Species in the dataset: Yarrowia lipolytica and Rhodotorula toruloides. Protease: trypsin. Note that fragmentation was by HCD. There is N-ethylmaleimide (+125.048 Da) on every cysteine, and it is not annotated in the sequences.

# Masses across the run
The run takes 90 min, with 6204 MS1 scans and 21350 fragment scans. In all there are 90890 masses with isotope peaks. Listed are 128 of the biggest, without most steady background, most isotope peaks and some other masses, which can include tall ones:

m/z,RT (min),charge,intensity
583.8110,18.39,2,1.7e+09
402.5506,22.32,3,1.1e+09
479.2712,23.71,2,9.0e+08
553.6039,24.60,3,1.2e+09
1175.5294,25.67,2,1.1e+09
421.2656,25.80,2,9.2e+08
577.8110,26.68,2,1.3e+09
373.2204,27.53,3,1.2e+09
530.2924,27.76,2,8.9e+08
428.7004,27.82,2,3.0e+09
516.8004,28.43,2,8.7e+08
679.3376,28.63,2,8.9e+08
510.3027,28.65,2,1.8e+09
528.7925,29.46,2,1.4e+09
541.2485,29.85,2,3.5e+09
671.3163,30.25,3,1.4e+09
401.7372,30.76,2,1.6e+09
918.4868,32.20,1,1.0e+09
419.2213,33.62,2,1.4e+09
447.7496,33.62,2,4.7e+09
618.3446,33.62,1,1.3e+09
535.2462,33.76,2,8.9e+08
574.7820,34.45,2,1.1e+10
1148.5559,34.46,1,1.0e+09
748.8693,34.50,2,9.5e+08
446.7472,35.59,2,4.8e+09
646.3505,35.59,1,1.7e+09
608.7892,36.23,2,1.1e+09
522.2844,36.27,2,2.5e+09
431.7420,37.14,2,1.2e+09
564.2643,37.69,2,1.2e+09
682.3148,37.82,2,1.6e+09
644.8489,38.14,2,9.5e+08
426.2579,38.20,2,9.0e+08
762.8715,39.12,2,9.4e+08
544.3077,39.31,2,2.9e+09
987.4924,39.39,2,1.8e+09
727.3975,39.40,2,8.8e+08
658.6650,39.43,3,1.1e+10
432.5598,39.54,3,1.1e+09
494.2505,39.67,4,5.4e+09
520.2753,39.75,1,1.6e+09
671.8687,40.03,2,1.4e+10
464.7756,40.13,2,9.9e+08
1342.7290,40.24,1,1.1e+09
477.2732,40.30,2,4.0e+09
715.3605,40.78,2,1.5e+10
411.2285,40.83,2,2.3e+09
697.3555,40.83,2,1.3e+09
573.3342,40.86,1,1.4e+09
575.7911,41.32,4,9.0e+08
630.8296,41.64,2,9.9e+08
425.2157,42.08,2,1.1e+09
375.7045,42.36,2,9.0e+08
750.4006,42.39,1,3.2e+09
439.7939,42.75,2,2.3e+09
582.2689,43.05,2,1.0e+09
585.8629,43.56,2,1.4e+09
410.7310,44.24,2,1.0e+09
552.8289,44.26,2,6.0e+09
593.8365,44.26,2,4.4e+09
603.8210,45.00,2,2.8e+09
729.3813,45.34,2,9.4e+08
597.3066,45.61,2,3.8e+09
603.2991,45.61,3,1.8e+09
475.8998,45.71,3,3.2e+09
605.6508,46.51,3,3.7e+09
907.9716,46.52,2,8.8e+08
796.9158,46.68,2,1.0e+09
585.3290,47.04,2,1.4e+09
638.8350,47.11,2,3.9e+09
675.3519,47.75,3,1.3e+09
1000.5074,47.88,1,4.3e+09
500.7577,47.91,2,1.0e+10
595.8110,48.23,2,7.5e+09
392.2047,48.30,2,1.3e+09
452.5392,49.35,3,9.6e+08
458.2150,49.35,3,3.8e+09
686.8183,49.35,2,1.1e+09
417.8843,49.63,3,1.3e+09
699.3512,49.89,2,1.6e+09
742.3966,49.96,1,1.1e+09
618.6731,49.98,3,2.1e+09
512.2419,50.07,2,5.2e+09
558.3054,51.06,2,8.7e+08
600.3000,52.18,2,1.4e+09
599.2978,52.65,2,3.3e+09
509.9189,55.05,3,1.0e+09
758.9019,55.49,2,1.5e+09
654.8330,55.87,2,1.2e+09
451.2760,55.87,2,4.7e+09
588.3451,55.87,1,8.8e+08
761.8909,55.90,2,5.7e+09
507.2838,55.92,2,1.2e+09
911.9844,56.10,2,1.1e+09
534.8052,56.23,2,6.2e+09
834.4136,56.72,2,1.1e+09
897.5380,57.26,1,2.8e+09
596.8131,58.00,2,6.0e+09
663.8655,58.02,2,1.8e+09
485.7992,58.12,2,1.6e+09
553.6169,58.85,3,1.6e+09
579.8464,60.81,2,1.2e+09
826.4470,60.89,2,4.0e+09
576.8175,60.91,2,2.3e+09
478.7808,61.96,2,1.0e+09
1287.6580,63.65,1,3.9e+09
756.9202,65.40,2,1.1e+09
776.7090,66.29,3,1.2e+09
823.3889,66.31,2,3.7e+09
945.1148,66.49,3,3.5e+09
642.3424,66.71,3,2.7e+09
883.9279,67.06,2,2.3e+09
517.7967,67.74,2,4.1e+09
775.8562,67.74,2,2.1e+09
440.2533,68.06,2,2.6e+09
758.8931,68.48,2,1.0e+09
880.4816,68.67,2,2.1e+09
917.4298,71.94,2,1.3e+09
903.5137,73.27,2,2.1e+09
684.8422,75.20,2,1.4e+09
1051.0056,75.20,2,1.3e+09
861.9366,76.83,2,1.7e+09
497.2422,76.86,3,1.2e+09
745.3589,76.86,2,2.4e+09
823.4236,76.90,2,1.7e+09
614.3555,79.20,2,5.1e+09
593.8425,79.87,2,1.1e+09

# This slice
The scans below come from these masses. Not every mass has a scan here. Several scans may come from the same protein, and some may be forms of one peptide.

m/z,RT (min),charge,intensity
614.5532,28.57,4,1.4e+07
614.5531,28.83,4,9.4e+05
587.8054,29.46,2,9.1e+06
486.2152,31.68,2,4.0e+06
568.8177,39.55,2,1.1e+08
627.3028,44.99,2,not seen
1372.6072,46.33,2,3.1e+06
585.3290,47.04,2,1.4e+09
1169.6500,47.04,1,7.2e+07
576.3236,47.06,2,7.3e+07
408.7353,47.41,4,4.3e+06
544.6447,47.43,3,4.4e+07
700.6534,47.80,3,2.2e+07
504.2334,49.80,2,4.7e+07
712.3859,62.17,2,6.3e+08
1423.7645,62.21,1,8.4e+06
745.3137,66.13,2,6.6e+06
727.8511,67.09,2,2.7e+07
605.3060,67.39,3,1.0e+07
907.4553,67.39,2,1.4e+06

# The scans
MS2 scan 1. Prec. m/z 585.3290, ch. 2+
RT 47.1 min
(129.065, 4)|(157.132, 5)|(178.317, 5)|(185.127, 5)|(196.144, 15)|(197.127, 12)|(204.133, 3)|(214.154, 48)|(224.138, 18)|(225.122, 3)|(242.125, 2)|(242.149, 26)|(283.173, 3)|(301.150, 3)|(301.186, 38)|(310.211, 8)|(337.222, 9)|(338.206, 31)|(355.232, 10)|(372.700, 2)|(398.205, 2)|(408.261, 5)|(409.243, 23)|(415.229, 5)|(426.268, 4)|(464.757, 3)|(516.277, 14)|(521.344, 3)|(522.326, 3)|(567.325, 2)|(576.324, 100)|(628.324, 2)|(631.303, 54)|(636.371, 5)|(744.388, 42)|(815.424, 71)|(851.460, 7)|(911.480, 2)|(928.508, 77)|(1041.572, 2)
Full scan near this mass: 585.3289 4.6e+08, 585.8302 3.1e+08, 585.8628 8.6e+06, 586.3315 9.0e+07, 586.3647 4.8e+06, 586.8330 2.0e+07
Best hit: QIIAIDTNPGK - very strong, 99%
Protein: S-(hydroxymethyl)glutathione dehydrogenase (RHTO0S_08e01442g, A0A061B927)
Interpreted peaks:
  204.133 y2+
  301.186 y3+
  415.229 y4+
  516.277 y5+
  631.303 y6+
  744.388 y7+
  372.700 y7++
  815.424 y8+
  928.508 y9+
  464.757 y9++
  242.149 b2+
  355.232 b3+
  426.268 b4+
  283.173 y3-H2O+
  398.205 y4-NH3+
  911.480 y9-NH3+
  224.138 b2-H2O+
  225.122 b2-NH3+
  337.222 b3-H2O+
  338.206 b3-NH3+
  408.261 b4-H2O+
  409.243 b4-NH3+
  521.344 b5-H2O+
  522.326 b5-NH3+
  636.371 b6-H2O+
  851.460 b8-H2O+
  214.154 a2+
  576.324 precursor-H2O++
  157.132 internal IA-CO
  185.127 internal IA

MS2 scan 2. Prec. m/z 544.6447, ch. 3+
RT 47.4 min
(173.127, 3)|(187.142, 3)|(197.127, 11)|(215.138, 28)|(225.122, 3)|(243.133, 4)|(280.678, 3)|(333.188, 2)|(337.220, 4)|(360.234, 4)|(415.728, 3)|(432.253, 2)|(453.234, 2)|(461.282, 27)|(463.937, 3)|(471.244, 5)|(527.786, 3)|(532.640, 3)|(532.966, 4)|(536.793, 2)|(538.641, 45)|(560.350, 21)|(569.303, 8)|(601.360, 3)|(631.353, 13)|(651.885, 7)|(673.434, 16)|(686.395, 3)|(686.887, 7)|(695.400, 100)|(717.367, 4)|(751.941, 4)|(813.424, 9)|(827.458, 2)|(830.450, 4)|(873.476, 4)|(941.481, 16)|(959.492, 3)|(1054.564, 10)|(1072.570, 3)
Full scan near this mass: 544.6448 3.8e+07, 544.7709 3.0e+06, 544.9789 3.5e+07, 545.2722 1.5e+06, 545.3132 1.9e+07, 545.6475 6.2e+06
Best hit: EISTRPFQLVTGRK - very strong, 99%
Protein: S-(hydroxymethyl)glutathione dehydrogenase (RHTO0S_08e01442g, A0A061B927)
Interpreted peaks:
  360.234 y3+
  461.282 y4+
  560.350 y5+
  280.678 y5++
  673.434 y6+
  337.220 y6++
  601.360 y10++
  651.885 y11++
  695.400 y12++
  463.937 y12+++
  751.941 y13++
  243.133 b2+
  959.492 b8+
  1072.570 b9+
  536.793 b9++
  686.395 y12-H2O++
  686.887 y12-NH3++
  225.122 b2-H2O+
  569.303 b5-H2O+
  813.424 b7-H2O+
  941.481 b8-H2O+
  471.244 b8-H2O++
  1054.564 b9-H2O+
  527.786 b9-H2O++
  215.138 a2+
  538.641 precursor-H2O+++

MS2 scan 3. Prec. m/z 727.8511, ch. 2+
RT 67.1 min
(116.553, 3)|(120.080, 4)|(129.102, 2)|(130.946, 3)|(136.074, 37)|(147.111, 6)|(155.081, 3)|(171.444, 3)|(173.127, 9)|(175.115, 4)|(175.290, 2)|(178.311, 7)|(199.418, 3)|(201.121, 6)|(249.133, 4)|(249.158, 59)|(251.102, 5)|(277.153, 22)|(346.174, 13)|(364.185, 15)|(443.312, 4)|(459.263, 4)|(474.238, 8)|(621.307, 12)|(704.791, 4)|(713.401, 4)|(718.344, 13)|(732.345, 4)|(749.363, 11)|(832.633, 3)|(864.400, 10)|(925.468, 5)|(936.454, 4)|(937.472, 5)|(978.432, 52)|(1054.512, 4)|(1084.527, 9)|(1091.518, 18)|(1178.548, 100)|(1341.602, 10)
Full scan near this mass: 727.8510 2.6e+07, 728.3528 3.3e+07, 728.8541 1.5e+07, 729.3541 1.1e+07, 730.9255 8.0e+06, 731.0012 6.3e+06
Best hit: LYSINDQFCVK - very strong, 99%
Protein: Nicotinate phosphoribosyltransferase (FGENESH: predicted gene_12.200, A0A0K3CKI7)
Interpreted peaks:
  147.111 y1+
  474.238 y3+
  621.307 y4+
  749.363 y5+
  864.400 y6+
  978.432 y7+
  1091.518 y8+
  1178.548 y9+
  1341.602 y10+
  277.153 b2+
  364.185 b3+
  129.102 y1-H2O+
  732.345 y5-NH3+
  346.174 b3-H2O+
  459.263 b4-H2O+
  249.158 a2+
  173.127 internal SI-CO
  201.121 internal SI
  251.102 internal YS
  120.080 imm(F)
  136.074 imm(Y)

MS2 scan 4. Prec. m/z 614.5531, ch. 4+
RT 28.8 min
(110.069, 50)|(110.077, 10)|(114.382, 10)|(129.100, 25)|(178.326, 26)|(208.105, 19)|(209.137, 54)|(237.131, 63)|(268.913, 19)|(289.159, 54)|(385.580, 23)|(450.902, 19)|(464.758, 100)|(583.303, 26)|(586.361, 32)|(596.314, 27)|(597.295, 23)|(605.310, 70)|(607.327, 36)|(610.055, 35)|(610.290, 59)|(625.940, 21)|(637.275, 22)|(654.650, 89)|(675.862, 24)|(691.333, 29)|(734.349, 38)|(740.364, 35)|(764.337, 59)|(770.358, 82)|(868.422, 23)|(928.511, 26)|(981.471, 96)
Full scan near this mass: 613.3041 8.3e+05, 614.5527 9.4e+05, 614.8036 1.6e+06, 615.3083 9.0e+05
Best hit: HVEQPEQQEHLGDGPIRTEGAK - strong, 90%
Protein: Nicotinate phosphoribosyltransferase (FGENESH: predicted gene_12.200, A0A0K3CKI7)
Interpreted peaks:
  928.511 y9+
  464.758 y9++
  607.327 y12++
  675.862 y13++
  450.902 y13+++
  868.422 y16++
  981.471 y18++
  654.650 y18+++
  740.364 y20+++
  237.131 b2+
  764.337 b13++
  770.358 b21+++
  129.100 y1-H2O+
  209.137 a2+
  610.290 precursor-NH3++++
  110.069 imm(H)

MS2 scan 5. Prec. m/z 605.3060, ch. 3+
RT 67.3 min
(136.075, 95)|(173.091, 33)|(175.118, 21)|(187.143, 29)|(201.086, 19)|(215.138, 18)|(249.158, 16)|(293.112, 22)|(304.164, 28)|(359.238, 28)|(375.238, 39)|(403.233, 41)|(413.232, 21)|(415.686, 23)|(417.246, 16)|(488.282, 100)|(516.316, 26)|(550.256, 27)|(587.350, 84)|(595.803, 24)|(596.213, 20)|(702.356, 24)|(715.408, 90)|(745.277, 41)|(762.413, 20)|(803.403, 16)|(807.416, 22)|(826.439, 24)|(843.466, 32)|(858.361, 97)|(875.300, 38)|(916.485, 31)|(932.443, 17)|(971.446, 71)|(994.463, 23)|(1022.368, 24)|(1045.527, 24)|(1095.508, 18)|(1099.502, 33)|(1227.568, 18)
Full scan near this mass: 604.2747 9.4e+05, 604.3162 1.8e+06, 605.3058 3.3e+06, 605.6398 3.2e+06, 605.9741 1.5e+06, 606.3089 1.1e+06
Best hit: AEYEHDILQQVEAIR - very strong, 99%
Protein: Helicase SWR1 (AAT19DRAFT_16067, A0A2T0A5L7)
Interpreted peaks:
  175.118 y1+
  359.238 y3+
  488.282 y4+
  587.350 y5+
  715.408 y6+
  843.466 y7+
  807.416 y13++
  201.086 b2+
  745.277 b6+
  858.361 b7+
  971.446 b8+
  1099.502 b9+
  550.256 b9++
  1227.568 b10+
  826.439 y7-NH3+
  413.232 y7-H2O++
  173.091 a2+
  293.112 internal EY
  136.075 imm(Y)

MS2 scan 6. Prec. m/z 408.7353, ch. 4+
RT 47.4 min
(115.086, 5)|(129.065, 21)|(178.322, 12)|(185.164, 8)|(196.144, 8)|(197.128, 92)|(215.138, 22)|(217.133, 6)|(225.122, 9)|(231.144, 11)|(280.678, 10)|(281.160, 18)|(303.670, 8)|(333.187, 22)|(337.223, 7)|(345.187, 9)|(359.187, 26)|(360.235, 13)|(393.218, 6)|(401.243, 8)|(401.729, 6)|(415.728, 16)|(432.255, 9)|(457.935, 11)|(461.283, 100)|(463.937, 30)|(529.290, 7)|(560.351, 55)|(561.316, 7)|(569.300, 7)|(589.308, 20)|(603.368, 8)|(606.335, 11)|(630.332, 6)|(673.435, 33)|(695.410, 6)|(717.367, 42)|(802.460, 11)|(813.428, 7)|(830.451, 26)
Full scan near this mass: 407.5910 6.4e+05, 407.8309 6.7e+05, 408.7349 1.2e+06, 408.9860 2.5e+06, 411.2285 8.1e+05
Same neutral mass as scan 2, at another charge and at about the same time. The peaks in common include scan 2's y3+, y4+, y5+, y5++, y6+, y6++ and y12+++.
Best hit: EISTRPFQLVTGRK - strong, 90%
Protein: S-(hydroxymethyl)glutathione dehydrogenase (RHTO0S_08e01442g, A0A061B927)
Interpreted peaks:
  360.235 y3+
  461.283 y4+
  231.144 y4++
  560.351 y5+
  280.678 y5++
  673.435 y6+
  337.223 y6++
  463.937 y12+++
  225.122 b2-H2O+
  569.300 b5-H2O+
  813.428 b7-H2O+
  215.138 a2+
  345.187 internal STR
  529.290 internal RPFQ

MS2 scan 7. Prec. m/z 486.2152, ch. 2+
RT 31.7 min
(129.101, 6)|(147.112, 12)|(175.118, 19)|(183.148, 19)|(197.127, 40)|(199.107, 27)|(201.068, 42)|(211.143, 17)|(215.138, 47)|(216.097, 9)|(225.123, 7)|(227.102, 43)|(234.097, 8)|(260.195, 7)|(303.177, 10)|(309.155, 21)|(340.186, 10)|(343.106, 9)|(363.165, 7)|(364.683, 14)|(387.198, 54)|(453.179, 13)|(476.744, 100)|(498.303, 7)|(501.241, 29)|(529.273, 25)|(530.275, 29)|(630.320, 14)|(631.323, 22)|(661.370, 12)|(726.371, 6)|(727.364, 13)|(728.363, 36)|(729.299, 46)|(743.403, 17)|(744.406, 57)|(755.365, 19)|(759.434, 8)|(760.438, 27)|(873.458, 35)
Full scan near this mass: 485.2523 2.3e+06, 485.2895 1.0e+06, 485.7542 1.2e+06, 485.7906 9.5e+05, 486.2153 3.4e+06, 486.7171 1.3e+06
Best hit: ELCNPDR - moderate, 80%; else other - very weak, 20%
Protein: Helicase SWR1 (AAT19DRAFT_16067, A0A2T0A5L7), if the peptide is right
Interpreted peaks:
  175.118 y1+
  387.198 y3+
  501.241 y4+
  729.299 y5+
  225.123 b2-H2O+
  453.179 b3-H2O+
  215.138 a2+

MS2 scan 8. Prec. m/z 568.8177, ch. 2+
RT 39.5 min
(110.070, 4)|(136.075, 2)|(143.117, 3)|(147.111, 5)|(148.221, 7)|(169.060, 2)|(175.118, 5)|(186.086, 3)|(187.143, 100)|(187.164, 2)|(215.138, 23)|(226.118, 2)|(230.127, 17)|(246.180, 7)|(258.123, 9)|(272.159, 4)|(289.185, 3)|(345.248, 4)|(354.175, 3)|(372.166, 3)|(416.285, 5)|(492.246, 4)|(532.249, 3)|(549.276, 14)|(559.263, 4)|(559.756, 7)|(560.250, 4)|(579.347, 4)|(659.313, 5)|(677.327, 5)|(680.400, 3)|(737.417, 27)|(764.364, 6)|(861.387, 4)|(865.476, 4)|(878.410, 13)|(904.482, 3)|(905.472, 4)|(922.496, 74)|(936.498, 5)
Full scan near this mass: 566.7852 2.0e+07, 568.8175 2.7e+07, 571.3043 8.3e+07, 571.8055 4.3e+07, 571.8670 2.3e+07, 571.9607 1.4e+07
Best hit: TLGQGTYAVVK - very strong, 99%
Protein: RHTO0S18e00298g1_1 (RHTO0S_18e00298g, A0A061BES9)
Interpreted peaks:
  147.111 y1+
  246.180 y2+
  345.248 y3+
  416.285 y4+
  579.347 y5+
  680.400 y6+
  737.417 y7+
  865.476 y8+
  922.496 y9+
  215.138 b2+
  272.159 b3+
  904.482 y9-H2O+
  905.472 y9-NH3+
  187.143 a2+
  186.086 internal GQ
  136.075 imm(Y)

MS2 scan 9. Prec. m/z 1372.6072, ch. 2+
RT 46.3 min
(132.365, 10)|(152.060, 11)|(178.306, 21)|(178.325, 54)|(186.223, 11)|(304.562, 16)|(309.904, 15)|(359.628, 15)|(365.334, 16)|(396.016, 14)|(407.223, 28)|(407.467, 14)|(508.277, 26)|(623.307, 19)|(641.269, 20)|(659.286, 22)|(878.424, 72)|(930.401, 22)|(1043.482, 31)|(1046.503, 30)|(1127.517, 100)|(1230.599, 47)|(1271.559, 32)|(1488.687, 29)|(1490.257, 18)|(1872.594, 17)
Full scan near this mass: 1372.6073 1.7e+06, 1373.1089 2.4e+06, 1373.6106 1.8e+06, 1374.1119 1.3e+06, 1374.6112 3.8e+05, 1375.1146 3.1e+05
Best hit: MAGSGSPAPSSYYGGGSPSPAPSADTPYK - strong, 90%
Protein: Helicase SWR1 (AAT19DRAFT_16067, A0A2T0A5L7)
Interpreted peaks:
  407.223 y3+
  508.277 y4+
  623.307 y5+
  878.424 y8+
  1046.503 y10+
  1230.599 y12+
  1488.687 y16+
  1043.482 y21++
  1127.517 y23++
  1271.559 y27++
  659.286 b8+
  930.401 b11+
  641.269 b8-H2O+

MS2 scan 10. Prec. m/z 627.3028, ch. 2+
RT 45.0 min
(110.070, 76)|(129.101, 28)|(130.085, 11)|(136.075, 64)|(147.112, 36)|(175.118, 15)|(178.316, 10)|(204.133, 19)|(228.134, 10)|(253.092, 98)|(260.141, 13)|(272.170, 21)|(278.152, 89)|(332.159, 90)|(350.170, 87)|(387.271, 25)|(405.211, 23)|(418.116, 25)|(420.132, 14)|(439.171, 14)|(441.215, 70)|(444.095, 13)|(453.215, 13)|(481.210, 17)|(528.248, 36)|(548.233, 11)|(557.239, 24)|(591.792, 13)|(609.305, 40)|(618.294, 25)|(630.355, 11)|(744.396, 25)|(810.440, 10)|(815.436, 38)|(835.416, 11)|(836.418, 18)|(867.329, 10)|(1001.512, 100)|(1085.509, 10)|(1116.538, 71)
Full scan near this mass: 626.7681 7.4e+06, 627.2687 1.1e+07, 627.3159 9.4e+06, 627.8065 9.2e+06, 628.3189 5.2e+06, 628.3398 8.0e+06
Best hit: HDWANAGDVLR - very strong, 99%
Protein: ER-Golgi trafficking TRAPP I complex 85 kDa subunit-domain containing protein (AAT19DRAFT_12343, A0A2T0AG07)
Interpreted peaks:
  175.118 y1+
  387.271 y3+
  630.355 y6+
  744.396 y7+
  815.436 y8+
  1001.512 y9+
  1116.538 y10+
  253.092 b2+
  439.171 b3+
  867.329 b8+
  618.294 precursor-H2O++
  110.070 imm(H)

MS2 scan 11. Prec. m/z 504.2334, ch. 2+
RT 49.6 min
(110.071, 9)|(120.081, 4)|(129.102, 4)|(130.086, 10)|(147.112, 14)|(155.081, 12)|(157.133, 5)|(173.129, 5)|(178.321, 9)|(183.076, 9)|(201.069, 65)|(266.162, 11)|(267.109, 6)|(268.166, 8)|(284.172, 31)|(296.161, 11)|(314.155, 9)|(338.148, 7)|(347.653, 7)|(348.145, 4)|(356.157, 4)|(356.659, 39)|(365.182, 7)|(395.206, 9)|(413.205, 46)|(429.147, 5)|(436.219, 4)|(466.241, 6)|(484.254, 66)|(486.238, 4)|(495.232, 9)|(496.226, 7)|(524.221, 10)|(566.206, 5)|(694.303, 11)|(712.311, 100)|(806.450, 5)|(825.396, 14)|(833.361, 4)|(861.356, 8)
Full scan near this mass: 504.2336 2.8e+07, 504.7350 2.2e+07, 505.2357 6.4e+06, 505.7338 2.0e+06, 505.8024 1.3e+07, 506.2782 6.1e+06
Best hit: (-17.03)-QALEACHK - strong, 90%
Protein: S-(hydroxymethyl)glutathione dehydrogenase (RHTO0S_08e01442g, A0A061B927)
Interpreted peaks:
  147.112 y1+
  284.172 y2+
  712.311 y5+
  356.659 y5++
  825.396 y6+
  413.205 y6++
  183.076 b2+
  296.161 b3+
  861.356 b7+
  129.102 y1-H2O+
  130.086 y1-NH3+
  266.162 y2-H2O+
  694.303 y5-H2O+
  347.653 y5-H2O++
  348.145 y5-NH3++
  155.081 a2+
  268.166 a3+
  833.361 a7+
  495.232 precursor-H2O++
  429.147 internal EAC
  566.206 internal EACH
  110.071 imm(H)

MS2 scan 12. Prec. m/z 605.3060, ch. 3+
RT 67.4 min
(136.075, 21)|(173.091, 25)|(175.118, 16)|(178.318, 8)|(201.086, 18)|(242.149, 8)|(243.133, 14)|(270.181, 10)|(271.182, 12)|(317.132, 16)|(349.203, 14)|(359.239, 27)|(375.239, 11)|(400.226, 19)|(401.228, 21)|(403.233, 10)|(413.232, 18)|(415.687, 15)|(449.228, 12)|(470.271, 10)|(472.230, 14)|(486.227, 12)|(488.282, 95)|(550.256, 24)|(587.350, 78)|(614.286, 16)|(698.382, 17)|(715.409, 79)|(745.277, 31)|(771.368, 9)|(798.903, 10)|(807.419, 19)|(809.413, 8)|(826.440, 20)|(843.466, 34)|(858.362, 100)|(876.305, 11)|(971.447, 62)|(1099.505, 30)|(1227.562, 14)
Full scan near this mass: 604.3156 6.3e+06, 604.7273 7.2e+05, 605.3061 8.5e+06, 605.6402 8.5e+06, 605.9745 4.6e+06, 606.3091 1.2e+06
Same precursor as scan 5 and at about the same time. The peaks in common include scan 5's b10+, y1+, y3+, y4+, y5+, y6+, y7+ and y13++.
Best hit: AEYEHDILQQVEAIR - very strong, 99%
Protein: Helicase SWR1 (AAT19DRAFT_16067, A0A2T0A5L7)
Interpreted peaks:
  175.118 y1+
  359.239 y3+
  488.282 y4+
  587.350 y5+
  715.409 y6+
  843.466 y7+
  807.419 y13++
  201.086 b2+
  745.277 b6+
  858.362 b7+
  971.447 b8+
  486.227 b8++
  1099.505 b9+
  550.256 b9++
  1227.562 b10+
  614.286 b10++
  470.271 y4-H2O+
  698.382 y6-NH3+
  349.203 y6-H2O++
  826.440 y7-NH3+
  413.232 y7-H2O++
  798.903 y13-NH3++
  173.091 a2+
  242.149 internal LQ
  136.075 imm(Y)

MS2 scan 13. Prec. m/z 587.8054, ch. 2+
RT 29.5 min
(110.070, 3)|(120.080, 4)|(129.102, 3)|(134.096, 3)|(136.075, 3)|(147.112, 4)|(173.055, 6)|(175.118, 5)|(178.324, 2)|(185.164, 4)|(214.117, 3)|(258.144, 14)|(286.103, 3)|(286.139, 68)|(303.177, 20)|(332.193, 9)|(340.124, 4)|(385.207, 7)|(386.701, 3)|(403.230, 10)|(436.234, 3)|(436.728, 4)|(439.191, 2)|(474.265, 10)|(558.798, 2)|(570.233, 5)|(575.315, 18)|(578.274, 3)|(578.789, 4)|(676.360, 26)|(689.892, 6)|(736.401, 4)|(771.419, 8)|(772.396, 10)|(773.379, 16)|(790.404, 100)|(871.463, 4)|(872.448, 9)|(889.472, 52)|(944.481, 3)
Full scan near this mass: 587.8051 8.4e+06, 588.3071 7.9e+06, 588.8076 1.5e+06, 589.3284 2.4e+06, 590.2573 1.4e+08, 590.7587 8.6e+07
Best hit: DGLVNTTAAGQK - very strong, 99%
Protein: Helicase SWR1 (AAT19DRAFT_16067, A0A2T0A5L7)
Interpreted peaks:
  147.112 y1+
  332.193 y3+
  403.230 y4+
  474.265 y5+
  575.315 y6+
  676.360 y7+
  790.404 y8+
  889.472 y9+
  173.055 b2+
  286.139 b3+
  385.207 b4+
  129.102 y1-H2O+
  773.379 y8-NH3+
  386.701 y8-H2O++
  871.463 y9-H2O+
  872.448 y9-NH3+
  436.234 y9-H2O++
  436.728 y9-NH3++
  258.144 a3+
  214.117 internal VN

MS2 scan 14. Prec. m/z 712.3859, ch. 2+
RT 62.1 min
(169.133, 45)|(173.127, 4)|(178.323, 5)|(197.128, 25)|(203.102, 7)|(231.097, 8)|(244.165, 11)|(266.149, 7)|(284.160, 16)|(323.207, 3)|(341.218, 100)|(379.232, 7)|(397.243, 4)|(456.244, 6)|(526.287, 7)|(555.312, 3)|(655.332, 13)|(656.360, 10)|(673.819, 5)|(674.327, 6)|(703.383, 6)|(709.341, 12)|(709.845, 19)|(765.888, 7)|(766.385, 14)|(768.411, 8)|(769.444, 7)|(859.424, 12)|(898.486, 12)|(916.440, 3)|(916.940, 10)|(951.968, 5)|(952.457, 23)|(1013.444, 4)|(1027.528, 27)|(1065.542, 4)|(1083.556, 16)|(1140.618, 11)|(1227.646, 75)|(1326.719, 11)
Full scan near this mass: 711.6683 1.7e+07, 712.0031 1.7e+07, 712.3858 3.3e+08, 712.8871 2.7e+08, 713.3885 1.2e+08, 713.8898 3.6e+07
Best hit: PVSIEEITVDPPK - very strong, 99%
Protein: S-(hydroxymethyl)glutathione dehydrogenase (RHTO0S_08e01442g, A0A061B927)
Interpreted peaks:
  244.165 y2+
  341.218 y3+
  456.244 y4+
  555.312 y5+
  656.360 y6+
  769.444 y7+
  898.486 y8+
  1027.528 y9+
  1140.618 y10+
  1227.646 y11+
  1326.719 y12+
  197.128 b2+
  284.160 b3+
  397.243 b4+
  526.287 b5+
  655.332 b6+
  768.411 b7+
  1083.556 b10+
  323.207 y3-H2O+
  266.149 b3-H2O+
  379.232 b4-H2O+
  1065.542 b10-H2O+
  169.133 a2+
  703.383 precursor-H2O++

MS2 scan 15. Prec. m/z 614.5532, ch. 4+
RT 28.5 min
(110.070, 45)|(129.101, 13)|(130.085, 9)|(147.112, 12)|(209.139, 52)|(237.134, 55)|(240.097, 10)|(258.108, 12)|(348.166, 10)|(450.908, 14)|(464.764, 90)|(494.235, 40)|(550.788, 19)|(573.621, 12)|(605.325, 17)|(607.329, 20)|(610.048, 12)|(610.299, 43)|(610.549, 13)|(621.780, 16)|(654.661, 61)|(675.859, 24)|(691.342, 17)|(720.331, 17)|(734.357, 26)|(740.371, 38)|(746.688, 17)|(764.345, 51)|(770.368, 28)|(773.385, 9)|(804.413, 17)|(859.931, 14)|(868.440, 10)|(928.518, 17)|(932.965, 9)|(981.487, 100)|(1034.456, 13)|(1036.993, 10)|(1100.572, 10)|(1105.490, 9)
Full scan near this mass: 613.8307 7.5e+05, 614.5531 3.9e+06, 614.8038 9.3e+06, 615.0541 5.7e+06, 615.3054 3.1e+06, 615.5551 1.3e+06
Same precursor as scan 4 and at about the same time. The peaks in common include scan 4's y9+, y9++, y12++, y13++, y13+++, y16++, y18++ and y18+++.
Best hit: HVEQPEQQEHLGDGPIRTEGAK - very strong, 99%
Protein: Nicotinate phosphoribosyltransferase (FGENESH: predicted gene_12.200, A0A0K3CKI7)
Interpreted peaks:
  147.112 y1+
  928.518 y9+
  464.764 y9++
  1100.572 y11+
  550.788 y11++
  607.329 y12++
  675.859 y13++
  450.908 y13+++
  804.413 y15++
  868.440 y16++
  932.965 y17++
  981.487 y18++
  654.661 y18+++
  773.385 y21+++
  237.134 b2+
  494.235 b4+
  720.331 b6+
  1105.490 b9+
  621.780 b10++
  764.345 b13++
  746.688 b20+++
  770.368 b21+++
  129.101 y1-H2O+
  130.085 y1-NH3+
  859.931 y16-NH3++
  348.166 b3-H2O+
  209.139 a2+
  610.048 precursor-H2O++++
  610.299 precursor-NH3++++
  240.097 internal EQ-H2O
  258.108 internal EQ
  110.070 imm(H)
  610.549 precursor-NH3++++ isotope

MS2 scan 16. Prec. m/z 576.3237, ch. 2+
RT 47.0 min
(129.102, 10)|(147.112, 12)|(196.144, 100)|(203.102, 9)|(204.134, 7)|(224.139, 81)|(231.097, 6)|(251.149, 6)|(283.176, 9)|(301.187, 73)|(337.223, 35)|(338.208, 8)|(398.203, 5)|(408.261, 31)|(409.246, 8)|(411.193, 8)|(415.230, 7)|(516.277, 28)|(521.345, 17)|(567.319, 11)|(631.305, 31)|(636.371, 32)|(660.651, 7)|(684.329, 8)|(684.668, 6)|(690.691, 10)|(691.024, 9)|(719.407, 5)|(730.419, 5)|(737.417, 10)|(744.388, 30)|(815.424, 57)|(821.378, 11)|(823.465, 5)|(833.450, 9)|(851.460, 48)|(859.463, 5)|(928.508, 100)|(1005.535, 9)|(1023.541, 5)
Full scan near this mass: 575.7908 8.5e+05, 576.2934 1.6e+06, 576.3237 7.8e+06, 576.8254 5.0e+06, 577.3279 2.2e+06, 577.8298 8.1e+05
Best hit: none found

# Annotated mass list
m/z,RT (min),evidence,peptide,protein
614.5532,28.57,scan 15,HVEQPEQQEHLGDGPIRTEGAK,Nicotinate phosphoribosyltransferase (A0A0K3CKI7)
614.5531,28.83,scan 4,HVEQPEQQEHLGDGPIRTEGAK,Nicotinate phosphoribosyltransferase (A0A0K3CKI7)
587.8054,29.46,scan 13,DGLVNTTAAGQK,Helicase SWR1 (A0A2T0A5L7)
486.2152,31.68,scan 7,ELCNPDR (uncertain),"Helicase SWR1 (A0A2T0A5L7), if the peptide is right"
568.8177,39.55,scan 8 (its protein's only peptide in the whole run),TLGQGTYAVVK,RHTO0S18e00298g1_1 (A0A061BES9) (rests on one peptide)
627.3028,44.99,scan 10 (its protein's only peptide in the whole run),HDWANAGDVLR,ER-Golgi trafficking TRAPP I complex 85 kDa subunit-domain containing protein (A0A2T0AG07) (rests on one peptide)
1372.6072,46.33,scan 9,MAGSGSPAPSSYYGGGSPSPAPSADTPYK,Helicase SWR1 (A0A2T0A5L7)
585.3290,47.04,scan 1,QIIAIDTNPGK,S-(hydroxymethyl)glutathione dehydrogenase (A0A061B927)
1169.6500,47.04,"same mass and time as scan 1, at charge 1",QIIAIDTNPGK,S-(hydroxymethyl)glutathione dehydrogenase (A0A061B927)
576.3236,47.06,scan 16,not assigned,-
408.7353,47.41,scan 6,EISTRPFQLVTGRK,S-(hydroxymethyl)glutathione dehydrogenase (A0A061B927)
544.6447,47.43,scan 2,EISTRPFQLVTGRK,S-(hydroxymethyl)glutathione dehydrogenase (A0A061B927)
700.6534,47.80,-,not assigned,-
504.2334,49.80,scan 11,(-17.03)-QALEACHK,S-(hydroxymethyl)glutathione dehydrogenase (A0A061B927)
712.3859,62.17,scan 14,PVSIEEITVDPPK,S-(hydroxymethyl)glutathione dehydrogenase (A0A061B927)
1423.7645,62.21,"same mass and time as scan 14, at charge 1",PVSIEEITVDPPK,S-(hydroxymethyl)glutathione dehydrogenase (A0A061B927)
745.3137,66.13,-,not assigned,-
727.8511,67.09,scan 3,LYSINDQFCVK,Nicotinate phosphoribosyltransferase (A0A0K3CKI7)
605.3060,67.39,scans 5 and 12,AEYEHDILQQVEAIR,Helicase SWR1 (A0A2T0A5L7)
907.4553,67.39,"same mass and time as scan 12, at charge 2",AEYEHDILQQVEAIR,Helicase SWR1 (A0A2T0A5L7)

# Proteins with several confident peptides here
- Scans 1, 2, 6, 11 and 14: 4 peptides of S-(hydroxymethyl)glutathione dehydrogenase (RHTO0S_08e01442g, A0A061B927). These scans cover residues 22-34, 221-231, 282-289 and 305-318 of its 381 residues.
- Scans 3, 4 and 15: 2 peptides of Nicotinate phosphoribosyltransferase (FGENESH: predicted gene_12.200, A0A0K3CKI7). These scans cover residues 373-394 and 404-414 of its 454 residues.
- Scans 5, 9, 12 and 13: 3 peptides of Helicase SWR1 (AAT19DRAFT_16067, A0A2T0A5L7). These scans cover residues 287-315, 431-445 and 1723-1734 of its 1761 residues. Scan 7 may belong here too.